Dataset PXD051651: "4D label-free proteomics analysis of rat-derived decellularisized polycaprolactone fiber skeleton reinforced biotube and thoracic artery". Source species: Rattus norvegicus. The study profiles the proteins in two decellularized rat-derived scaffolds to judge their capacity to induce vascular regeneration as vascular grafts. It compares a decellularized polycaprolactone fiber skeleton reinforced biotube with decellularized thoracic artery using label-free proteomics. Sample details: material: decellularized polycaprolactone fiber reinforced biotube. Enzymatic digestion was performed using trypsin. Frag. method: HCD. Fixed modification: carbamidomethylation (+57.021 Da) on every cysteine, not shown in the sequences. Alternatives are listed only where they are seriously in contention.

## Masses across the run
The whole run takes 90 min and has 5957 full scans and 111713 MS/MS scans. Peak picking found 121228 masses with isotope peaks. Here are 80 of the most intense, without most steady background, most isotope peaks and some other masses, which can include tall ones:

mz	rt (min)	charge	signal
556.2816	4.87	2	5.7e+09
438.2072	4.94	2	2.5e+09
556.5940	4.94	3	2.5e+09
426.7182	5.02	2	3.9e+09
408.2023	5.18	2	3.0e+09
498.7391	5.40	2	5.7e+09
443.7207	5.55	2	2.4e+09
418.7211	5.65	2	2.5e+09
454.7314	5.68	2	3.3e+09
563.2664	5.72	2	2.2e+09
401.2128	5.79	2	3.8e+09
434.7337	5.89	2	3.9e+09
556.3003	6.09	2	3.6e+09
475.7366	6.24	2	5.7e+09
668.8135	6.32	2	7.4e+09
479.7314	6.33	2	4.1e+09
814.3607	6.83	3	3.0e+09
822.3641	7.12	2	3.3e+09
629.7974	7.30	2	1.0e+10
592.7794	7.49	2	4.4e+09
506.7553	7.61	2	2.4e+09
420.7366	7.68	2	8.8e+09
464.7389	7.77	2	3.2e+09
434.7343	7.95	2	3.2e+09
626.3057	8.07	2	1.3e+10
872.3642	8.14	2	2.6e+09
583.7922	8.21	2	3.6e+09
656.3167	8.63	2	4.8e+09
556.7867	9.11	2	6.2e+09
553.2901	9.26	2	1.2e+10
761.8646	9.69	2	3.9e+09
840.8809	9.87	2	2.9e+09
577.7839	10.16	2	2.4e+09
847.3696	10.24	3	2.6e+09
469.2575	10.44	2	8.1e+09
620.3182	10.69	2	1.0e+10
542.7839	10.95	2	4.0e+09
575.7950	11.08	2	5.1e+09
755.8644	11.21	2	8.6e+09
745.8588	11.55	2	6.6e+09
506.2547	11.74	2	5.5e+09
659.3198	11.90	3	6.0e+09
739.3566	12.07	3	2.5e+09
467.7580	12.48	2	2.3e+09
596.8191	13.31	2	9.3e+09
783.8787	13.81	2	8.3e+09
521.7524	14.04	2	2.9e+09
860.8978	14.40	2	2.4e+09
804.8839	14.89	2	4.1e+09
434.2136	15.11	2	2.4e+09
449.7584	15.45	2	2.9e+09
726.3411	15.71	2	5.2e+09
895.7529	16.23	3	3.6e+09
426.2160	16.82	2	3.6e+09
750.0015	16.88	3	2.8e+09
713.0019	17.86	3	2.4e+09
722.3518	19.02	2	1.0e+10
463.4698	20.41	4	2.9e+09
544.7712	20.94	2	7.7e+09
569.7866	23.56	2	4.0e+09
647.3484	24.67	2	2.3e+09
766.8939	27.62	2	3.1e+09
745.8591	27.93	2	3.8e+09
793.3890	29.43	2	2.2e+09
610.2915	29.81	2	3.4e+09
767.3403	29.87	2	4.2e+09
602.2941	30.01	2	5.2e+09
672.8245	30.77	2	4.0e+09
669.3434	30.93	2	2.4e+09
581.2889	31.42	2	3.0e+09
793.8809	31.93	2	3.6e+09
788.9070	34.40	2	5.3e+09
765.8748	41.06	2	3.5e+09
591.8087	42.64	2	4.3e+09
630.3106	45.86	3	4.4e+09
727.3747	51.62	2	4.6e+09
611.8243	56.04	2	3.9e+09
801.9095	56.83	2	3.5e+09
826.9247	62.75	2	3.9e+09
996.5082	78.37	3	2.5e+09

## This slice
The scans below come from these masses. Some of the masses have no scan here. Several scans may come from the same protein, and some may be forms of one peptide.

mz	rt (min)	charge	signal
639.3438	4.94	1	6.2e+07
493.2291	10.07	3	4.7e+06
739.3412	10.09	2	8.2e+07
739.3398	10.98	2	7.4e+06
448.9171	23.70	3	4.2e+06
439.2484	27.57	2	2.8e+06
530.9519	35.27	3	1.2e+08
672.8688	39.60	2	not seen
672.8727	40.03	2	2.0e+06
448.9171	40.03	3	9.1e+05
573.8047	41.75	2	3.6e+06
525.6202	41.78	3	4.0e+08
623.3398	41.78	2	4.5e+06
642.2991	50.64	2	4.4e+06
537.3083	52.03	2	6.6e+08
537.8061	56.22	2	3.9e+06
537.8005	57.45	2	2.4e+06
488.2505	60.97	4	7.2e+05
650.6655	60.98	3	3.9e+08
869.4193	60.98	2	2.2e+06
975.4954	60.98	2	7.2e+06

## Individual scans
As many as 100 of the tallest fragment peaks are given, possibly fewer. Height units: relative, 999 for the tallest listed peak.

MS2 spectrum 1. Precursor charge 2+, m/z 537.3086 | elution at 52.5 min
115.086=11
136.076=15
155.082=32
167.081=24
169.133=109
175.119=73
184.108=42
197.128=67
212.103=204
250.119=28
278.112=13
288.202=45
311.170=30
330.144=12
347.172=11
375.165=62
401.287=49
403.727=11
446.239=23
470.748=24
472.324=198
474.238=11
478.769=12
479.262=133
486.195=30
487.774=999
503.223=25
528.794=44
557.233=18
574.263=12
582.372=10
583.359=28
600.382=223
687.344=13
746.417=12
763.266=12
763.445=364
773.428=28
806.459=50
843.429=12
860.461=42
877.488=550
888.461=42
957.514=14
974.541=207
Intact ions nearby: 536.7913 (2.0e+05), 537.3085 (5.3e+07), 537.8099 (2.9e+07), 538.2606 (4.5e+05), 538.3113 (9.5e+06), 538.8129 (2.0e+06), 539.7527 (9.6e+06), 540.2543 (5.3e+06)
What it could be: {"VPNYQALLR": 0.99}
From: Collagen alpha-1(VI) chain (Col6a1, D3ZUL3)
Peaks accounted for: y8²⁺ at 487.774 | y7 at 877.488 | y6 at 763.445 | y5 at 600.382 | y8 at 974.541 | int. PN at 212.103 | y4 at 472.324 | y8-NH3²⁺ at 479.262 | a2 at 169.133 | y1 at 175.119 | b2 at 197.128 | int. PNY at 375.165 | y3 at 401.287 | y2 at 288.202 | prec-NH3²⁺ at 528.794 | int. PN-CO at 184.108 | y7-NH3 at 860.461 | b3 at 311.170 | y5-NH3 at 583.359 | int. NY-CO at 250.119 | int. PNYQ at 503.223 | a4 at 446.239 | immonium Y at 136.076 | y8-NH3 at 957.514 | int. NY at 278.112 | int. PNYQAL at 687.344 | int. PNYQA at 574.263 | y6-NH3 at 746.417 | b4 at 474.238

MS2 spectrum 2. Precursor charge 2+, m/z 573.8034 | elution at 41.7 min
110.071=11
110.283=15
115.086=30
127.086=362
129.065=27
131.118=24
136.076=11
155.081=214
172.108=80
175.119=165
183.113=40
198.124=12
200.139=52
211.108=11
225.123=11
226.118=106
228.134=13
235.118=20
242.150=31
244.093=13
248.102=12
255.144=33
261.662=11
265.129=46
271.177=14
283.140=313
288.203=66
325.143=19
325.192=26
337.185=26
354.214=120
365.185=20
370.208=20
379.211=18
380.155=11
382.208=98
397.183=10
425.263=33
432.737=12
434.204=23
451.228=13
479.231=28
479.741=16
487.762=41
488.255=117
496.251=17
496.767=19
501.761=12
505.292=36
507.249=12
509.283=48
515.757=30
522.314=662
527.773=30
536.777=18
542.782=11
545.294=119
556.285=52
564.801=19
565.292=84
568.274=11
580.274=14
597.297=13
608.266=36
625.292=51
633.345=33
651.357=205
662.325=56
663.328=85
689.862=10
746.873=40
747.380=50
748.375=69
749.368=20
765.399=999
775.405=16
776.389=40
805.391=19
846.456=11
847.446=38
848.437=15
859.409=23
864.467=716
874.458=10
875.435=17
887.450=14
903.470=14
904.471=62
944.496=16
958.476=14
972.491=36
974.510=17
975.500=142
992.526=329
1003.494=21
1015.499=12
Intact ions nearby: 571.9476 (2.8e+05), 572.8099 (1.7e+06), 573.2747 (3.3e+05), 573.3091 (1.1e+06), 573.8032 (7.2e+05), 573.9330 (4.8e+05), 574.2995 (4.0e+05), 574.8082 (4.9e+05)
What it could be: {"GPQVNEPHIR": 0.99}
From: Collagen alpha-1(VI) chain (Col6a1, D3ZUL3)
Peaks accounted for: y6 at 765.399 | y7 at 864.467 | y4 at 522.314 | a2 at 127.086 | y8 at 992.526 | b3 at 283.140 | b2 at 155.081 | y5 at 651.357 | y1 at 175.119 | y8-NH3 at 975.500 | a4 at 354.214 | y9²⁺ at 545.294 | y8-NH3²⁺ at 488.255 | int. PQ at 226.118 | b4 at 382.208 | prec-NH3²⁺ at 565.292 | y6-NH3 at 748.375 | y2 at 288.203 | int. QV-CO at 200.139 | b6 at 625.292 | b3-H2O at 265.129 | y8-H2O²⁺ at 487.762 | y7-NH3 at 847.446 | b6-NH3 at 608.266 | b9 at 972.491 | y4-NH3 at 505.292 | y5-H2O at 633.345 | a3 at 255.144 | y3 at 425.263 | b8 at 859.409 | b4-NH3 at 365.185 | int. PH at 235.118 | y8²⁺ at 496.767 | prec-H2O²⁺ at 564.801 | y9-NH3²⁺ at 536.777 | b5 at 496.251 | y8-H2O at 974.510 | a9 at 944.496 | y2-NH3 at 271.177 | a6 at 597.297 | int. QV at 228.134 | int. NE at 244.093 | int. PQ-CO at 198.124 | y7²⁺ at 432.737 | int. PQVNE at 568.274 | immonium H at 110.071 | y7-H2O at 846.456

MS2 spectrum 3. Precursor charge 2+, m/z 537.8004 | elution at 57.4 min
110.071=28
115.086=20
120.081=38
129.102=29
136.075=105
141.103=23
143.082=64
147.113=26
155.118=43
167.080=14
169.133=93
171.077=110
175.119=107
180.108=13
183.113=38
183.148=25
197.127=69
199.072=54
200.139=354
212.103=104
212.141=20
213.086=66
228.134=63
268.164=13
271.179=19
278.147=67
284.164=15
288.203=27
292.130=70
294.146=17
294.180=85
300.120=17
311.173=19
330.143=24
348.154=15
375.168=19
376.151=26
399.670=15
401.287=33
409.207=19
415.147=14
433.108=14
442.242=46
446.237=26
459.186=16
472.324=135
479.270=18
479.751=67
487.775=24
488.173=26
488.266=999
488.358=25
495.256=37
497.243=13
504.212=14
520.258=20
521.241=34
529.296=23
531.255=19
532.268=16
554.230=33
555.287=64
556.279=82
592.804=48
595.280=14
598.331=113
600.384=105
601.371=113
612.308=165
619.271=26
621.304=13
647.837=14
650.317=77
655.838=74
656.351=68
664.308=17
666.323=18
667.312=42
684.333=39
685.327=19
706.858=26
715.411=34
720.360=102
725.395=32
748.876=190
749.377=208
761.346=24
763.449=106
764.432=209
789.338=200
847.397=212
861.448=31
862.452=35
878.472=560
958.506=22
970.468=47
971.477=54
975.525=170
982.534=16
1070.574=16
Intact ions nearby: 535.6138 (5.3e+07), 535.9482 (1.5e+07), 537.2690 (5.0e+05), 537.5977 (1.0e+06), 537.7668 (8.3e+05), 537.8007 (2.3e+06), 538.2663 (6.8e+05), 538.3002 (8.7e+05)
Compared with scan 1, the neutral mass is about 0.98 Da heavier. Shared peaks include that scan's b2, b3, y1, y2, y3 and y4. Moved by the same mass, divided by the ion's charge: scan 1's y5 to 601.371, y6 to 764.432, y7 to 878.472, y8 to 975.525, y8²⁺ to 488.266.
What it could be: {"VPNYQ[+0.9840]ALLR": 0.75, "VPN[+0.9840]YQALLR": 0.20}
From: Collagen alpha-1(VI) chain (Col6a1, D3ZUL3)
Peaks accounted for, taking the likeliest candidate: y8²⁺ at 488.266 | y7 at 878.472 | y6 at 764.432 | y8 at 975.525 | y4 at 472.324 | y5 at 601.371 | y1 at 175.119 | immonium Y at 136.075 | int. PN at 212.103 | a2 at 169.133 | b2 at 197.127 | y8-NH3²⁺ at 479.751 | y7-NH3 iso1 at 862.452 | y3 at 401.287 | y7-NH3 at 861.448 | y2 at 288.203 | y8-NH3 at 958.506 | b3 at 311.173 | int. PNY at 375.168 | y2-NH3 at 271.179 | b3-NH3 at 294.146 | int. PNYQ[+0.9840] at 504.212

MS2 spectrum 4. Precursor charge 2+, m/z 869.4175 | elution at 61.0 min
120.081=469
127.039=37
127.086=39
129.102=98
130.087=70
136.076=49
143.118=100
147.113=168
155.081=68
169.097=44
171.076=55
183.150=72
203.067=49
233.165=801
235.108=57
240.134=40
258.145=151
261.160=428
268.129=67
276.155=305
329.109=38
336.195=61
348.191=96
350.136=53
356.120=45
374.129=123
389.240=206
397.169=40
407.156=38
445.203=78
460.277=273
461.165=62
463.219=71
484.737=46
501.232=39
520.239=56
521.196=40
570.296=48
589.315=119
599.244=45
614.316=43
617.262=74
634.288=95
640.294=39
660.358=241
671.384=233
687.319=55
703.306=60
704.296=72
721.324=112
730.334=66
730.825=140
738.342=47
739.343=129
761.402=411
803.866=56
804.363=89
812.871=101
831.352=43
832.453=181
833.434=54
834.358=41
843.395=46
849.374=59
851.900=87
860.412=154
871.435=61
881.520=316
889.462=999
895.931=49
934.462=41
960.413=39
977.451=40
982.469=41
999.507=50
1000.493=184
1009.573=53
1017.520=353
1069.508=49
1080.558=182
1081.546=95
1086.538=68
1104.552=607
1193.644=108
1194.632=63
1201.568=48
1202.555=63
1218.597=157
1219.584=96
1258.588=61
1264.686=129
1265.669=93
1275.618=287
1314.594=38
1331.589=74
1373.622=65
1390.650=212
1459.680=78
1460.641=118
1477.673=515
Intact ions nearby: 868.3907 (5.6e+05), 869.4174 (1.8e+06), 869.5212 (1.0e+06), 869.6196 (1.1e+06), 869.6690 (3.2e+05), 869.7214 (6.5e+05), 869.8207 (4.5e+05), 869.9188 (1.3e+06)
What it could be: {"LFSDGNSQGATAEAIEK": 0.99}
From: Collagen alpha-1(VI) chain (Col6a1, D3ZUL3)
Peaks accounted for: y9 at 889.462 | a2 at 233.165 | y11 at 1104.552 | y15 at 1477.673 | immonium F at 120.081 | b2 at 261.160 | y7 at 761.402 | y10 at 1017.520 | y2 at 276.155 | y13 at 1275.618 | y4 at 460.277 | y6 at 660.358 | y14 at 1390.650 | y3 at 389.240 | y10-NH3 at 1000.493 | y1 at 147.113 | y12 at 1218.597 | prec-H2O²⁺ at 860.412 | y2-H2O at 258.145 | y15-NH3²⁺ at 730.825 | y15²⁺ at 739.343 | int. SDGN at 374.129 | y5 at 589.315 | y15-NH3 at 1460.641 | b7 at 721.324 | y16²⁺ at 812.871 | y1-H2O at 129.102 | b3 at 348.191 | b6 at 634.288 | y16-NH3²⁺ at 804.363 | y15-H2O at 1459.680 | b4-H2O at 445.203 | b14-H2O at 1331.589 | b6-NH3 at 617.262 | b7-NH3 at 704.296 | b4 at 463.219 | y1-NH3 at 130.087 | y11-H2O at 1086.538 | y15-H2O²⁺ at 730.334 | y14-NH3 at 1373.622 | y13-NH3 at 1258.588 | b7-H2O at 703.306 | b8 at 849.374 | int. FS at 235.108 | y16-H2O²⁺ at 803.866 | b5 at 520.239 | y14-NH3²⁺ at 687.319 | int. FSD at 350.136 | y10-H2O at 999.507 | int. SD at 203.067 | y12-NH3 at 1201.568 | b8-H2O at 831.352 | b10-NH3 at 960.413 | int. FSDG at 407.156

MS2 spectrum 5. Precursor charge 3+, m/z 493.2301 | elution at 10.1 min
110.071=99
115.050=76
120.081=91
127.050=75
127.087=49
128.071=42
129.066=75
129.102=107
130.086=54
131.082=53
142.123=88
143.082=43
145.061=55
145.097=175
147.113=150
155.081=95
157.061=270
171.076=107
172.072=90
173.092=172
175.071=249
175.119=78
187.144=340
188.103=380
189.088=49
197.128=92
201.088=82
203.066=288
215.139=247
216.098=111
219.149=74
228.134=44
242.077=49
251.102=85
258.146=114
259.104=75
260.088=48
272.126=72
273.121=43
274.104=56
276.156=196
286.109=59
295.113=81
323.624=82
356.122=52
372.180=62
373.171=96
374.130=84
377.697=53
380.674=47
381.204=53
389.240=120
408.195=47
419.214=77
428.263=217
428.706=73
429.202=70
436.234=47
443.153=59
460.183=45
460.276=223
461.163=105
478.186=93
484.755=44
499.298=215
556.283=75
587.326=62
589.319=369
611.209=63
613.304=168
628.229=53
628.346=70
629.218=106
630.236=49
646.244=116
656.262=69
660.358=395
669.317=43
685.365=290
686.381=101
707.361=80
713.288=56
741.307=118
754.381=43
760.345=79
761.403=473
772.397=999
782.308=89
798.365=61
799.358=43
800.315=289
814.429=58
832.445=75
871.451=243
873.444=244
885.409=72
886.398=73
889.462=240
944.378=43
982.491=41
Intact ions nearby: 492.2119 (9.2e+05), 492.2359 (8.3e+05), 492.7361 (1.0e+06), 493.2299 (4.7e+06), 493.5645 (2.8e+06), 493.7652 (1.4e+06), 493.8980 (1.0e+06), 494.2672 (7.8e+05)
Relative to scan 4, the neutral mass is about 260.15 Da lighter. Recurring here: that scan's y1, y2, y3, y4, y5, y6, y7 and y9. Shifted by that mass: scan 4's b4 to 203.066 (b2 here), b5 to 260.088 (b3 here), b6 to 374.130 (b4 here), b7 to 461.163 (b5 here).
What it could be: {"SDGNSQGATAEAIEK": 0.99}
From: Collagen alpha-1(VI) chain (Col6a1, D3ZUL3)
Peaks accounted for: y7 at 761.403 | y6 at 660.358 | y5 at 589.319 | b9-H2O at 800.315 | b2 at 203.066 | a2 at 175.071 | y9-H2O at 871.451 | y9 at 889.462 | y4 at 460.276 | y2 at 276.156 | y1 at 147.113 | y3 at 389.240 | b7 at 646.244 | y2-H2O at 258.146 | y1-H2O at 129.102 | b7-NH3 at 629.218 | b5 at 461.163 | int. ATAE at 373.171 | b4 at 374.130 | y8 at 832.445 | int. GNS at 259.104 | int. AEA at 272.126 | b5-H2O at 443.153 | y8-H2O at 814.429 | y1-NH3 at 130.086 | y7²⁺ at 381.204 | b7-H2O at 628.229 | b4-H2O at 356.122 | b3-H2O at 242.077 | b3 at 260.088 | y9-H2O²⁺ at 436.234 | int. SQG at 273.121

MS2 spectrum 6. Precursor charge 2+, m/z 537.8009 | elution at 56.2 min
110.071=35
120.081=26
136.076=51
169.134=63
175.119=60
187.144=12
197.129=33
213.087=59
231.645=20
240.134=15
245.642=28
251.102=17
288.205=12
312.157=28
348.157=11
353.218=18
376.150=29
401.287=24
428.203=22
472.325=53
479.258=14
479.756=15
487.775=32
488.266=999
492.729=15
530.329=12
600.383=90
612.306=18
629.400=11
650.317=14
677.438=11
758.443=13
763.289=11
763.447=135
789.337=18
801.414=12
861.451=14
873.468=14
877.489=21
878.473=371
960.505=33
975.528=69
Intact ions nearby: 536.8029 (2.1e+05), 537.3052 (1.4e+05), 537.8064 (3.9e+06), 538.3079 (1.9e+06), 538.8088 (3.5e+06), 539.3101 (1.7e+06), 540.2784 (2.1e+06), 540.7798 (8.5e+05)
Compared with scan 1, the neutral mass is about 0.98 Da heavier. Shared peaks include scan 1's b2, y1, y2, y3, y4, y5 and y6. Shifted by that mass, divided by the ion's charge: that scan's b3 to 312.157, y7 to 878.473, y8 to 975.528, y8²⁺ to 488.266.
What it could be: {"VPN[+0.9840]YQALLR": 0.99}
From: Collagen alpha-1(VI) chain (Col6a1, D3ZUL3)
Peaks accounted for: y8²⁺ at 488.266 | y7 at 878.473 | y6 at 763.447 | y5 at 600.383 | y8 at 975.528 | a2 at 169.134 | y1 at 175.119 | int. PN[+0.9840] at 213.087 | y4 at 472.325 | immonium Y at 136.076 | b2 at 197.129 | int. PN[+0.9840]Y at 376.150 | b3 at 312.157 | y3 at 401.287 | y8-NH3²⁺ at 479.756 | y7-NH3 at 861.451 | y2 at 288.205

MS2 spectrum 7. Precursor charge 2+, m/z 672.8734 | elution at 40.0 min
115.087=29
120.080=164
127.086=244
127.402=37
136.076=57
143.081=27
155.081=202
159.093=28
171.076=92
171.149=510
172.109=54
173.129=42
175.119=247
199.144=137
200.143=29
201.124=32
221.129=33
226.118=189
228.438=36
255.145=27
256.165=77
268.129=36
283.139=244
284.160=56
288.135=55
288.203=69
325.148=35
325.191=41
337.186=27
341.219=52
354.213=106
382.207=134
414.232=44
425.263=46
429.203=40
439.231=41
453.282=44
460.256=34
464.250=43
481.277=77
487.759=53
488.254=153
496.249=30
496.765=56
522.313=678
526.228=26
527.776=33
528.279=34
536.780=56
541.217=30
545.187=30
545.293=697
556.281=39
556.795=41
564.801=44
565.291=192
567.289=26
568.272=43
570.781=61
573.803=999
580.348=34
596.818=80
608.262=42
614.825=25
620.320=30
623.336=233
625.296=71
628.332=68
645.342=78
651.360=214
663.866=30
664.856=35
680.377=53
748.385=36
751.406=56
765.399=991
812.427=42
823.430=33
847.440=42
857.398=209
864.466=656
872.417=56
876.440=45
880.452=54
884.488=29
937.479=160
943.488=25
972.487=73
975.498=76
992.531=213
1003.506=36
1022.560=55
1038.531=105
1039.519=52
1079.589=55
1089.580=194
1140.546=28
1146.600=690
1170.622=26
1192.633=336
Relative to scan 2, this peptide measures about 198.14 Da heavier. Shared peaks include that scan's y3, y4, y5, y6, y7, y8, y8²⁺ and y9²⁺. Moved by the same mass: scan 2's b3 to 481.277 (b5 here), b4 to 580.348 (b6 here), b6 to 823.430 (b8 here), b9 to 1170.622 (b11 here).
What it could be: {"VVGPQVNEPHIR": 0.99}
From: Collagen alpha-1(VI) chain (Col6a1, D3ZUL3)
Peaks accounted for: y10²⁺ at 573.803 | y6 at 765.399 | y9²⁺ at 545.293 | y10 at 1146.600 | y4 at 522.313 | y7 at 864.466 | a2 at 171.149 | y1 at 175.119 | int. GP-CO at 127.086 | int. GPQ at 283.139 | y11²⁺ at 623.336 | y5 at 651.360 | y8 at 992.531 | int. GP at 155.081 | y9 at 1089.580 | y10-NH3²⁺ at 565.291 | int. PQ at 226.118 | y8-NH3²⁺ at 488.254 | b2 at 199.144 | int. VGPQ at 382.207 | b3 at 256.165 | b5 at 481.277 | y8-NH3 at 975.498 | y2 at 288.203 | y8²⁺ at 496.765 | y9-NH3²⁺ at 536.780 | y8-H2O²⁺ at 487.759 | y3 at 425.263 | y10-H2O²⁺ at 564.801 | a5 at 453.282 | b5-NH3 at 464.250 | int. PQVNE at 568.272 | y7-NH3 at 847.440 | int. PQVN at 439.231 | b6 at 580.348 | b8 at 823.430 | prec-H2O²⁺ at 663.866 | b11 at 1170.622 | y11-NH3²⁺ at 614.825

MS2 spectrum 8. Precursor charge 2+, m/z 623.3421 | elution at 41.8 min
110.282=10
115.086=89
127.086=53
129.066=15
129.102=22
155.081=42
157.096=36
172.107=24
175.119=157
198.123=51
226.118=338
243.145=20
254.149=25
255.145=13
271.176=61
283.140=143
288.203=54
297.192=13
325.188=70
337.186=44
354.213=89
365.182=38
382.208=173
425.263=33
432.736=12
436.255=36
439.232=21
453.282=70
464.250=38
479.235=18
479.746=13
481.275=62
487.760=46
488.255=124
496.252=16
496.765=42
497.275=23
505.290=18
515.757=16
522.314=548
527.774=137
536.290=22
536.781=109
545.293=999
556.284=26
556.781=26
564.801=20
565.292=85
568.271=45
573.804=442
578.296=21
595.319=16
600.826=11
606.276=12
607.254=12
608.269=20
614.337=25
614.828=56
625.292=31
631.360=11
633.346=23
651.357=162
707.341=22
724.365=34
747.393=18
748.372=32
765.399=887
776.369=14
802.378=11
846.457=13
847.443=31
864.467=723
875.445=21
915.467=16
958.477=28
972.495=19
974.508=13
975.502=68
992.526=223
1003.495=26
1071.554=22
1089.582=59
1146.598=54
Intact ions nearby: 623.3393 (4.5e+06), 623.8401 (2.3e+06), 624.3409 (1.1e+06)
Compared with scan 7, the neutral mass is about 99.06 Da lighter. The peaks in common include scan 7's y6, y7, y8, y8²⁺, y9, y9²⁺, y10 and y10²⁺. Moved by the same mass: that scan's b3 to 157.096 (b2 here), b5 to 382.208 (b4 here), b6 to 481.275 (b5 here), b8 to 724.365 (b7 here), b11 to 1071.554 (b10 here).
What it could be: {"VGPQVNEPHIR": 0.90}
From: Collagen alpha-1(VI) chain (Col6a1, D3ZUL3)
Peaks accounted for: y9²⁺ at 545.293 | y6 at 765.399 | y7 at 864.467 | y4 at 522.314 | y10²⁺ at 573.804 | int. PQ at 226.118 | y8 at 992.526 | b4 at 382.208 | y5 at 651.357 | y1 at 175.119 | int. GPQ at 283.140 | b10-NH3²⁺ at 527.774 | y8-NH3²⁺ at 488.255 | y9-NH3²⁺ at 536.781 | a4 at 354.213 | y10-NH3²⁺ at 565.292 | int. PQV at 325.188 | a5 at 453.282 | y8-NH3 at 975.502 | b5 at 481.275 | y2-NH3 at 271.176 | y9 at 1089.582 | prec-NH3²⁺ at 614.828 | y2 at 288.203 | y10 at 1146.598 | int. GP-CO at 127.086 | int. PQ-CO at 198.123 | y8-H2O²⁺ at 487.760 | int. PQVNE at 568.271 | int. GP at 155.081 | y8²⁺ at 496.765 | b5-NH3 at 464.250 | b4-NH3 at 365.182 | b2 at 157.096 | b7 at 724.365 | y3 at 425.263 | y6-NH3 at 748.372 | y7-NH3 at 847.443 | b9 at 958.477 | b3 at 254.149 | prec-H2O²⁺ at 614.337 | y5-H2O at 633.346 | a2 at 129.102 | b7-NH3 at 707.341 | b10 at 1071.554 | b6-NH3 at 578.296 | int. PQVN at 439.232 | y10-H2O²⁺ at 564.801 | y6-H2O at 747.393 | y4-NH3 at 505.290 | b6 at 595.319 | y7-H2O at 846.457 | y8-H2O at 974.508 | b9²⁺ at 479.746 | y7²⁺ at 432.736

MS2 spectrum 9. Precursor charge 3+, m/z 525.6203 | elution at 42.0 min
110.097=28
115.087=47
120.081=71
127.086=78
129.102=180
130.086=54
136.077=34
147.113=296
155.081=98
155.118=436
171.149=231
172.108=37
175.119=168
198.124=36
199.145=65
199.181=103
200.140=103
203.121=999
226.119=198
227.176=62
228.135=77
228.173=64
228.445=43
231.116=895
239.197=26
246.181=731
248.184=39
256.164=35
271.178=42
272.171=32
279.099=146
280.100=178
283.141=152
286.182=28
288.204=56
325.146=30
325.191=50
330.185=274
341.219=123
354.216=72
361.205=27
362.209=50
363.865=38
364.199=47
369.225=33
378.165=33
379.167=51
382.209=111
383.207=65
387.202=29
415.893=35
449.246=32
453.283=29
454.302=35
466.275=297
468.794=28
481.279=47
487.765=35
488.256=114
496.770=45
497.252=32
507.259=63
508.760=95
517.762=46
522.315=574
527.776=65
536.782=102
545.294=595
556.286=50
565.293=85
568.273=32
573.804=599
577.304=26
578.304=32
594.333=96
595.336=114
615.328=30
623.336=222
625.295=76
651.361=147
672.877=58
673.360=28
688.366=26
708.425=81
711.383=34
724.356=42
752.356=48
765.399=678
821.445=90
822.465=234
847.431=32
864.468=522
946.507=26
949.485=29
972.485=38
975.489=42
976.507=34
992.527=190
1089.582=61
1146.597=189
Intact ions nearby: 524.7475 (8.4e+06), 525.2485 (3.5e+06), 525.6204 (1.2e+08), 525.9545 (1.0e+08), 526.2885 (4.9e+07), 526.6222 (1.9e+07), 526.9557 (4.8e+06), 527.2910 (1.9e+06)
Compared with scan 7, the neutral mass is about 230.11 Da heavier. The peaks in common include scan 7's y7, y8, y8²⁺, y9, y9²⁺, y10, y10²⁺ and y11²⁺. Shifted by that mass: scan 7's b5 to 711.383 (b7 here).
What it could be: {"VMVVGPQVNEPHIR": 0.99}
From: Collagen alpha-1(VI) chain (Col6a1, D3ZUL3)
Peaks accounted for: a2 at 203.121 | b2 at 231.116 | y6 at 765.399 | y10²⁺ at 573.804 | y9²⁺ at 545.294 | y4 at 522.315 | y7 at 864.468 | b3 at 330.185 | int. VV-CO at 171.149 | y11²⁺ at 623.336 | int. PQ at 226.119 | y8 at 992.527 | y10 at 1146.597 | y1 at 175.119 | int. GPQ at 283.141 | y5 at 651.361 | y8-NH3²⁺ at 488.256 | int. VGPQ at 382.209 | int. QV-CO at 200.140 | y9-NH3²⁺ at 536.782 | int. GP at 155.081 | y10-NH3²⁺ at 565.293 | int. GP-CO at 127.086 | int. QV at 228.135 | int. VV at 199.145 | y6²⁺ at 383.207 | y9 at 1089.582 | y12²⁺ at 672.877 | y2 at 288.204 | y8²⁺ at 496.770 | y2-NH3 at 271.178 | int. PQ-CO at 198.124 | y8-H2O²⁺ at 487.765 | y11³⁺ at 415.893 | int. VVG at 256.164 | b7 at 711.383 | int. PQVNE at 568.273

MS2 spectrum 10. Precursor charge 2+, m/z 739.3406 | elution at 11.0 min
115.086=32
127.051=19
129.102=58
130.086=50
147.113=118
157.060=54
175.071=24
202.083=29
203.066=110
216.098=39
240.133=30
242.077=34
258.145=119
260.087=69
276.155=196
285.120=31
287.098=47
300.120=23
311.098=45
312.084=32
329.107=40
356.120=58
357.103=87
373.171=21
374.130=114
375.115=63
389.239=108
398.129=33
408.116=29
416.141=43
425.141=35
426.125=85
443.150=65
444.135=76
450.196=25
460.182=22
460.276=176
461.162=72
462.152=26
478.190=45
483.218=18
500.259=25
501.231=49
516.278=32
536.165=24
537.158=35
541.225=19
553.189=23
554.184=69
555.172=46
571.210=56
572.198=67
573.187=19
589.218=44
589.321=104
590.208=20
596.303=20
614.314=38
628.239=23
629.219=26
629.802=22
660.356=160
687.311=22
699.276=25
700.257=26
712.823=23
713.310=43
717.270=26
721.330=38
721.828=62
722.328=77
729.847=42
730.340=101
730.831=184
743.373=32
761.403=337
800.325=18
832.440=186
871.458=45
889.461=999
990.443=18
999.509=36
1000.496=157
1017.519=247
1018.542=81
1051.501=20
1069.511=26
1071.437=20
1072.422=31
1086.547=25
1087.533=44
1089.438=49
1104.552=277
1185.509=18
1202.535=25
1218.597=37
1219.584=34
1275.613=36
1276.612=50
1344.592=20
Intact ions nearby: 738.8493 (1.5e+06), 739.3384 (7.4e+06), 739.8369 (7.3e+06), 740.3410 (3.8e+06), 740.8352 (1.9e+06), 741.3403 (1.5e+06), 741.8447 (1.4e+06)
The same neutral mass as scan 5, at another charge. Shared peaks include that scan's y2, y3, y4, y5, y6, y7, y8 and y9.
What it could be: {"SDGNSQGATAEAIEK": 0.99}
From: Collagen alpha-1(VI) chain (Col6a1, D3ZUL3)
Peaks accounted for: y9 at 889.461 | y7 at 761.403 | y11 at 1104.552 | y10 at 1017.519 | y2 at 276.155 | y8 at 832.440 | prec-NH3²⁺ at 730.831 | y4 at 460.276 | y6 at 660.356 | y10-NH3 at 1000.496 | y2-H2O at 258.145 | y1 at 147.113 | b4 at 374.130 | b2 at 203.066 | y3 at 389.239 | y5 at 589.321 | prec-H2O²⁺ at 730.340 | b4-NH3 at 357.103 | b5-NH3 at 444.135 | b5 at 461.162 | b3 at 260.087 | b6-NH3 at 572.198 | b5-H2O at 443.150 | y1-H2O at 129.102 | b4-H2O at 356.120 | b6-H2O at 571.210 | y13 iso1 at 1276.612 | y1-NH3 at 130.086 | b12 at 1089.438 | int. DGN at 287.098 | y9-H2O at 871.458 | b6 at 589.218 | y11-NH3 at 1087.533 | int. SQ at 216.098 | y12 at 1218.597 | y10-H2O at 999.509 | y13 at 1275.613 | b3-H2O at 242.077 | b12-NH3 at 1072.422 | int. NS at 202.083 | b8-NH3 at 700.257 | b7-NH3 at 629.219 | b13 at 1202.535 | y11-H2O at 1086.547 | y10-H2O²⁺ at 500.259 | a2 at 175.071 | y14-NH3²⁺ at 687.311 | y13-NH3²⁺ at 629.802 | int. ATAE at 373.171 | b12-H2O at 1071.437 | b13-NH3 at 1185.509

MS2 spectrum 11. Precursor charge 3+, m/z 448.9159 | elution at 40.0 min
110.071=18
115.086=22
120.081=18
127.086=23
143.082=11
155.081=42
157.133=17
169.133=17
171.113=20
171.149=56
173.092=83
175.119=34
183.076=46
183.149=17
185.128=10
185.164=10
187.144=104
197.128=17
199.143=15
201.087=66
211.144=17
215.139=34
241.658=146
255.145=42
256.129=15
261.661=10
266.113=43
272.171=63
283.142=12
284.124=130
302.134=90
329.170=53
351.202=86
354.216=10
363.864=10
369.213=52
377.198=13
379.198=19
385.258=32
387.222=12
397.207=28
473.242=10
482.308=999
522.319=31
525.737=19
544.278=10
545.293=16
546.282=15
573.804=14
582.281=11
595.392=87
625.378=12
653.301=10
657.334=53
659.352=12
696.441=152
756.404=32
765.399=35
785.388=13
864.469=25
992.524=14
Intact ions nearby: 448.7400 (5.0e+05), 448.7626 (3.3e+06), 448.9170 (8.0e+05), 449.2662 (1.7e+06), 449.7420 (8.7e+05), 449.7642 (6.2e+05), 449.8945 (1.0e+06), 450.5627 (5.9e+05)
Same neutral mass as scan 7, in a different charge state and at about the same time. The peaks in common include scan 7's b2, y1, y4, y6, y7, y8, y9²⁺ and y10²⁺.
What it could be: {"VVGPQVNEPHIR": 0.90}
From: Collagen alpha-1(VI) chain (Col6a1, D3ZUL3)
Peaks accounted for: a2 at 171.149 | y6 at 765.399 | y1 at 175.119 | y4 at 522.319 | y7 at 864.469 | immonium H at 110.071 | y9²⁺ at 545.293 | b2 at 199.143 | y10²⁺ at 573.804 | y8 at 992.524 | y4²⁺ at 261.661 | y9³⁺ at 363.864

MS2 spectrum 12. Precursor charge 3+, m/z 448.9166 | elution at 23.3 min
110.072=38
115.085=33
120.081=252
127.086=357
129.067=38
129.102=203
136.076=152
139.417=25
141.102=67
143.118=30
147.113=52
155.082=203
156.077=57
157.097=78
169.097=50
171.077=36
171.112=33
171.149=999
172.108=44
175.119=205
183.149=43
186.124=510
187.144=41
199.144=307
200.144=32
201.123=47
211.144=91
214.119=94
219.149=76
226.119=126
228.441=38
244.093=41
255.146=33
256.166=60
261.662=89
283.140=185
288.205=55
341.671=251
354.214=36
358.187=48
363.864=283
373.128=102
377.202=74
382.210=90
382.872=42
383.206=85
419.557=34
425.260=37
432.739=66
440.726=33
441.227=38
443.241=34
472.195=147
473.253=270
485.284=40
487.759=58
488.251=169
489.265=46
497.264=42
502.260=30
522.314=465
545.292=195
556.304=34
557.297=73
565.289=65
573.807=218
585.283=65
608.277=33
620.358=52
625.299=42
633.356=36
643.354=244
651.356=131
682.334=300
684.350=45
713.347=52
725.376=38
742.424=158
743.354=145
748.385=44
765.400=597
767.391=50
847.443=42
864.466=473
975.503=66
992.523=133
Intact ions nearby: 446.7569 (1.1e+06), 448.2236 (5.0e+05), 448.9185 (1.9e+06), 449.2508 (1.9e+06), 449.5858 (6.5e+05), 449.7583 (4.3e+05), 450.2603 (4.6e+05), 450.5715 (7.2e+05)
The same precursor as scan 11, but 17 min earlier. Shared peaks include scan 11's y4, y4²⁺, y6, y7, y8, y9²⁺, y9³⁺ and y10²⁺.
What it could be: {"VVGPQVNEPHIR": 0.99}
From: Collagen alpha-1(VI) chain (Col6a1, D3ZUL3)
Peaks accounted for: a2 at 171.149 | y6 at 765.400 | int. VN-CO at 186.124 | y7 at 864.466 | y4 at 522.314 | int. GP-CO at 127.086 | b2 at 199.144 | y9³⁺ at 363.864 | y10²⁺ at 573.807 | y1 at 175.119 | int. VG-CO at 129.102 | int. GP at 155.082 | y9²⁺ at 545.292 | int. GPQ at 283.140 | y8-NH3²⁺ at 488.251 | y8 at 992.523 | y5 at 651.356 | int. PQ at 226.119 | int. VN at 214.119 | int. VGPQ at 382.210 | y4²⁺ at 261.662 | y6²⁺ at 383.206 | int. VG at 157.097 | y8-NH3 at 975.503 | y7²⁺ at 432.739 | y10-NH3²⁺ at 565.289 | b3 at 256.166 | y8-H2O²⁺ at 487.759 | y2 at 288.205 | y6-NH3 at 748.385 | y7-NH3 at 847.443 | y10³⁺ at 382.872 | int. NE at 244.093 | immonium H at 110.072 | y3 at 425.260 | y5-H2O at 633.356 | prec-NH3³⁺ at 443.241

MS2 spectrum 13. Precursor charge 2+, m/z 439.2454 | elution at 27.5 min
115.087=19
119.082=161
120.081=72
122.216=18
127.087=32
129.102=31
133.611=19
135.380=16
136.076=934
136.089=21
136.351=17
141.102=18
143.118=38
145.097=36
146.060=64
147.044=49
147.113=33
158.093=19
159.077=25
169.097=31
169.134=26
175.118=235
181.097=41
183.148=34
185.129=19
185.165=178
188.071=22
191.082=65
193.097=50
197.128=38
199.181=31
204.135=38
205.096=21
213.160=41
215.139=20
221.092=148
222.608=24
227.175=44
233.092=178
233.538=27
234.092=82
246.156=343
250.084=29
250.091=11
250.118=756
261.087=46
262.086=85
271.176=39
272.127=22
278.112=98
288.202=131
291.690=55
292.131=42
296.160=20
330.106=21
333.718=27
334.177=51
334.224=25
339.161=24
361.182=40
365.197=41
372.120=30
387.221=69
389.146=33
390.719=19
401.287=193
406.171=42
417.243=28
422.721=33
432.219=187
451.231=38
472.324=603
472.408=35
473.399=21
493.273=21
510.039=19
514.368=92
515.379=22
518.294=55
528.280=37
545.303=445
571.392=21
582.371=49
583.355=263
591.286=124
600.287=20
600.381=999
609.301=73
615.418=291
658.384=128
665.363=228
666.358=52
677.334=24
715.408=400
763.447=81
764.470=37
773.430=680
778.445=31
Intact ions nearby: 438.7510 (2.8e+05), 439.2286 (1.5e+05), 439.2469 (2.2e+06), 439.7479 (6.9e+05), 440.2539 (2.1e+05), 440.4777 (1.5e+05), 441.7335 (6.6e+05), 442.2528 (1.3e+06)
Relative to scan 1, the neutral mass is about 196.13 Da lighter. Recurring here: that scan's y1, y2, y3, y4, y5 and y6. Moved by the same mass: that scan's b4 to 278.112 (b2 here).
What it could be: {"NYQALLR": 0.90}
From: Collagen alpha-1(VI) chain (Col6a1, D3ZUL3)
Peaks accounted for: y5 at 600.381 | immonium Y at 136.076 | a2 at 250.118 | y4 at 472.324 | y5-NH3 at 583.355 | y1 at 175.118 | y3 at 401.287 | y2 at 288.202 | b2 at 278.112 | y6 at 763.447 | b2-NH3 at 261.087 | int. LL at 227.175 | b3 at 406.171 | int. YQ at 292.131 | y2-NH3 at 271.176 | b3-NH3 at 389.146 | int. LL-CO at 199.181 | int. AL at 185.129 | y1-NH3 at 158.093

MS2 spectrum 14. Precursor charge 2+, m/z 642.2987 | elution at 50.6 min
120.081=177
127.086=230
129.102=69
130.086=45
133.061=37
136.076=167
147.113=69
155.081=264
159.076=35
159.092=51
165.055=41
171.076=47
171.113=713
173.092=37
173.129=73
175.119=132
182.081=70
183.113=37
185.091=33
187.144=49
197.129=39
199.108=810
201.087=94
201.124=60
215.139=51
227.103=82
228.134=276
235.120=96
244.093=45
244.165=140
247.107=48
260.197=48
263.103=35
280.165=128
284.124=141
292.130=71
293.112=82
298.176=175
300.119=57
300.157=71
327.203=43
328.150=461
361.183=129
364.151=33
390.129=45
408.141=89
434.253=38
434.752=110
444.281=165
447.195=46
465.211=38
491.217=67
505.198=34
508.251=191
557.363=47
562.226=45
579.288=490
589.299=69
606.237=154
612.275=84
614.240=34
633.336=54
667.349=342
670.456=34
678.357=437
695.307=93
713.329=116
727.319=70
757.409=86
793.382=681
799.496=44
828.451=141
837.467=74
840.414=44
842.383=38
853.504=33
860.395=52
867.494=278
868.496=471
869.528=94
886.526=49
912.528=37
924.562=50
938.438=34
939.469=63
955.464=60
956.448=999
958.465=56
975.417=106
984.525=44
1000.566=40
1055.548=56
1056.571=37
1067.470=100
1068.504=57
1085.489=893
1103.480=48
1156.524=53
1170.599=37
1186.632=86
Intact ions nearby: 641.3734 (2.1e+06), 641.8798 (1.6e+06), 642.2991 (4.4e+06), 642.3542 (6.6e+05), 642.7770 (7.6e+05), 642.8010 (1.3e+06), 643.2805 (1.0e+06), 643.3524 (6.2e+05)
What it could be: {"[+26.0157]-TAEYDVAFGER": 0.85}
From: Collagen alpha-1(VI) chain (Col6a1, D3ZUL3)
Peaks accounted for: y8 at 956.448 | y9 at 1085.489 | b2 at 199.108 | a2 at 171.113 | y7 at 793.382 | y5 at 579.288 | b3 at 328.150 | y6 at 678.357 | y4 at 508.251 | immonium F at 120.081 | immonium Y at 136.076 | b5 at 606.237 | y1 at 175.119 | y3 at 361.183 | y9-H2O at 1067.470 | int. AE at 201.087 | int. EYD at 408.141 | int. EY at 293.112 | a3 at 300.157 | b4 at 491.217 | y10 at 1156.524 | int. EYD-H2O at 390.129 | int. AE-CO at 173.092 | y8-H2O at 938.438 | int. AEY at 364.151

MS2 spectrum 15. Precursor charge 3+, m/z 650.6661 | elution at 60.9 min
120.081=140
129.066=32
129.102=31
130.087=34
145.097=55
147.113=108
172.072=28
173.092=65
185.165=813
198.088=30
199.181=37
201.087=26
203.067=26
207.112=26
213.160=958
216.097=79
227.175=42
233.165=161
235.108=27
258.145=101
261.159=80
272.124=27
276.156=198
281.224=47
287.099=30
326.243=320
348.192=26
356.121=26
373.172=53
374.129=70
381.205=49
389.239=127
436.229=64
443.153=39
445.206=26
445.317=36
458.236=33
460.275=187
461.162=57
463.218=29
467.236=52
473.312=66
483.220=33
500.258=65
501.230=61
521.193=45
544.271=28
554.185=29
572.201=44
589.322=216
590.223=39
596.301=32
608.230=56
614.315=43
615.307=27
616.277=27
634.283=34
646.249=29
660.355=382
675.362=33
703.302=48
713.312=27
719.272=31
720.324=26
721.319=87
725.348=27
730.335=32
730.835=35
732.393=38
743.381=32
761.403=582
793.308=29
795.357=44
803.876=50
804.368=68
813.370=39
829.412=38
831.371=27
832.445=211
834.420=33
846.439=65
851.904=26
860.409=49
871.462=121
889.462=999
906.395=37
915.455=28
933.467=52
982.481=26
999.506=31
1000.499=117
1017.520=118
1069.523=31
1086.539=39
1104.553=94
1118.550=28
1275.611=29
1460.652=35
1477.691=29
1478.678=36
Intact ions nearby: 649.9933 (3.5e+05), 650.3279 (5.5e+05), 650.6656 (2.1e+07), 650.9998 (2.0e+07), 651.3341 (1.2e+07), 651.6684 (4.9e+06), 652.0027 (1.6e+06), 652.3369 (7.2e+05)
Relative to scan 4, this peptide measures about 212.16 Da heavier. The two peak together, so the shorter may have broken off the longer in the ion source. Recurring here: scan 4's y4, y5, y6, y7, y9, y10, y11 and y13. Moved by the same mass: scan 4's b2 to 473.312 (b4 here), b5 to 732.393 (b7 here), b6 to 846.439 (b8 here), b7 to 933.467 (b9 here).
What it could be: {"VLLFSDGNSQGATAEAIEK": 0.99}
From: Collagen alpha-1(VI) chain (Col6a1, D3ZUL3)
Peaks accounted for: y9 at 889.462 | b2 at 213.160 | a2 at 185.165 | y7 at 761.403 | y6 at 660.355 | b3 at 326.243 | y5 at 589.322 | y8 at 832.445 | y2 at 276.156 | y4 at 460.275 | int. LF-CO at 233.165 | immonium F at 120.081 | y3 at 389.239 | y10 at 1017.520 | y10-NH3 at 1000.499 | y1 at 147.113 | y2-H2O at 258.145 | y11 at 1104.553 | int. LF at 261.159 | int. SQ at 216.097 | int. SDGN at 374.129 | y16-NH3²⁺ at 804.368 | b4 at 473.312 | int. AT at 173.092 | y10-H2O²⁺ at 500.258 | b8 at 846.439 | y9-H2O²⁺ at 436.229 | int. AT-CO at 145.097 | int. ATAE at 373.172 | b9 at 933.467 | y16-H2O²⁺ at 803.876 | y7²⁺ at 381.205 | y17-H2O²⁺ at 860.409 | int. LL at 227.175 | y11-H2O at 1086.539 | b8-NH3 at 829.412 | b7 at 732.393 | int. LL-CO at 199.181 | a4 at 445.317 | y15-NH3²⁺ at 730.835 | y15-NH3 at 1460.652 | y1-NH3 at 130.087 | int. GA at 129.066 | y15-H2O²⁺ at 730.335 | y1-H2O at 129.102 | y10-H2O at 999.506 | int. DGN at 287.099 | int. SQ-H2O at 198.088 | int. LFSD at 463.218 | y13 at 1275.611 | int. GN at 172.072 | b11 at 1118.550 | b9-H2O at 915.455 | y11-NH3²⁺ at 544.271 | int. FS at 235.108 | int. AEA at 272.124 | int. LFS at 348.192 | int. FS-CO at 207.112 | int. SD at 203.067 | int. AE at 201.087

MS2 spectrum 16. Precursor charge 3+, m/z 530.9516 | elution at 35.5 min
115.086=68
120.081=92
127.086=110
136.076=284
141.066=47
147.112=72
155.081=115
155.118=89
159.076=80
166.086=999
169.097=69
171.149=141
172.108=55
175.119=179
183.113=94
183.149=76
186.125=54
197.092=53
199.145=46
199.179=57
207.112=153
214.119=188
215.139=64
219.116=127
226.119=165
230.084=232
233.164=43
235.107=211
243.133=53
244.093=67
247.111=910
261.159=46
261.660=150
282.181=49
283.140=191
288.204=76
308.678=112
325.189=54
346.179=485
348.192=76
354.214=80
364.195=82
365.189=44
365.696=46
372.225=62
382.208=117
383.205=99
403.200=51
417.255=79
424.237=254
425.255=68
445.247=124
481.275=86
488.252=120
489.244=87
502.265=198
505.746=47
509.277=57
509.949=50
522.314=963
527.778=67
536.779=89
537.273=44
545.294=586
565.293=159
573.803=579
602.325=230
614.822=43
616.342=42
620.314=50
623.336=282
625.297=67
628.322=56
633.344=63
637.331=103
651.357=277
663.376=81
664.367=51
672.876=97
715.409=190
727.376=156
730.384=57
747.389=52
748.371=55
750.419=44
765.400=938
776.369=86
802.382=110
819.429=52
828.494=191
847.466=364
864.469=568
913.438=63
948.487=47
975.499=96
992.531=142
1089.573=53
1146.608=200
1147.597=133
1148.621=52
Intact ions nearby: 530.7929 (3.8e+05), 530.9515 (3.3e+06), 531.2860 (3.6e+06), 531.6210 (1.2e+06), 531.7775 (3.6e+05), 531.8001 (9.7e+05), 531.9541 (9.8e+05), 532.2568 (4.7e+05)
Compared with scan 9, this peptide measures about 15.99 Da heavier. Shared peaks include that scan's y7, y8, y9, y9²⁺, y10, y10²⁺, y11²⁺ and y12²⁺. Moved by the same mass: that scan's b2 to 247.111, b3 to 346.179, b7 to 727.376.
What it could be: {"VM[+15.9949]VVGPQVNEPHIR": 0.99}
From: Collagen alpha-1(VI) chain (Col6a1, D3ZUL3)
Peaks accounted for: y4 at 522.314 | y6 at 765.400 | b2 at 247.111 | y9²⁺ at 545.294 | y10²⁺ at 573.803 | y7 at 864.469 | b3 at 346.179 | y11²⁺ at 623.336 | y5 at 651.357 | y10 at 1146.608 | b5 at 502.265 | int. GPQ at 283.140 | int. VN at 214.119 | y1 at 175.119 | int. PQ at 226.119 | y10-NH3²⁺ at 565.293 | b7 at 727.376 | y4²⁺ at 261.660 | y8 at 992.531 | int. VV-CO at 171.149 | a2 at 219.116 | b4 at 445.247 | y8-NH3²⁺ at 488.252 | int. VGPQ at 382.208 | int. GP at 155.081 | int. GP-CO at 127.086 | y6²⁺ at 383.205 | y12²⁺ at 672.876 | y8-NH3 at 975.499 | b2-CH4SO at 183.113 | y9-NH3²⁺ at 536.779 | a4 at 417.255 | y2 at 288.204 | y3 at 425.255 | int. NE at 244.093 | y5-H2O at 633.344 | y6-NH3 at 748.371 | int. PQV at 325.189 | int. VN-CO at 186.125 | y9 at 1089.573 | y6-H2O at 747.389 | y12-NH3²⁺ at 664.367 | int. M[+15.9949]VVG at 403.200 | b3-CH4SO at 282.181 | int. VV at 199.145 | y11-NH3²⁺ at 614.822

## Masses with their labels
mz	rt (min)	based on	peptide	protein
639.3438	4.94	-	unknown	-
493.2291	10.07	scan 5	SDGNSQGATAEAIEK	Col6a1
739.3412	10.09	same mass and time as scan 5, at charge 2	SDGNSQGATAEAIEK	Col6a1
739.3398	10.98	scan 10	SDGNSQGATAEAIEK	Col6a1
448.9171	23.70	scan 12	VVGPQVNEPHIR	Col6a1
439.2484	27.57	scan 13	NYQALLR	Col6a1
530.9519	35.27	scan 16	VM[+15.9949]VVGPQVNEPHIR	Col6a1
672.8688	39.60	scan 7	VVGPQVNEPHIR	Col6a1
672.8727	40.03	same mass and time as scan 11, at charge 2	VVGPQVNEPHIR	Col6a1
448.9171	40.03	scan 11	VVGPQVNEPHIR	Col6a1
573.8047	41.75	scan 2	GPQVNEPHIR	Col6a1
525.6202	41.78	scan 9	VMVVGPQVNEPHIR	Col6a1
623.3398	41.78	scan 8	VGPQVNEPHIR	Col6a1
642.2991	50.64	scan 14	[+26.0157]-TAEYDVAFGER	Col6a1
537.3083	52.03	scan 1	VPNYQALLR	Col6a1
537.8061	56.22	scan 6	VPN[+0.9840]YQALLR	Col6a1
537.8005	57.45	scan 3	VPNYQ[+0.9840]ALLR (site uncertain)	Col6a1
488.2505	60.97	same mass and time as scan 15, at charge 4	VLLFSDGNSQGATAEAIEK	Col6a1
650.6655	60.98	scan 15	VLLFSDGNSQGATAEAIEK	Col6a1
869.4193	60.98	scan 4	LFSDGNSQGATAEAIEK	Col6a1
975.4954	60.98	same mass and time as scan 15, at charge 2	VLLFSDGNSQGATAEAIEK	Col6a1

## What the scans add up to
- Scans 1, 2, 3, 4, 5, 6, 7, 8, 9, 10, 11, 12, 13, 14, 15 and 16: 10 peptides of Collagen alpha-1(VI) chain (Col6a1, D3ZUL3). These scans cover residues 945-963, 977-990, 997-1007 and 1012-1020 of its 1034 residues.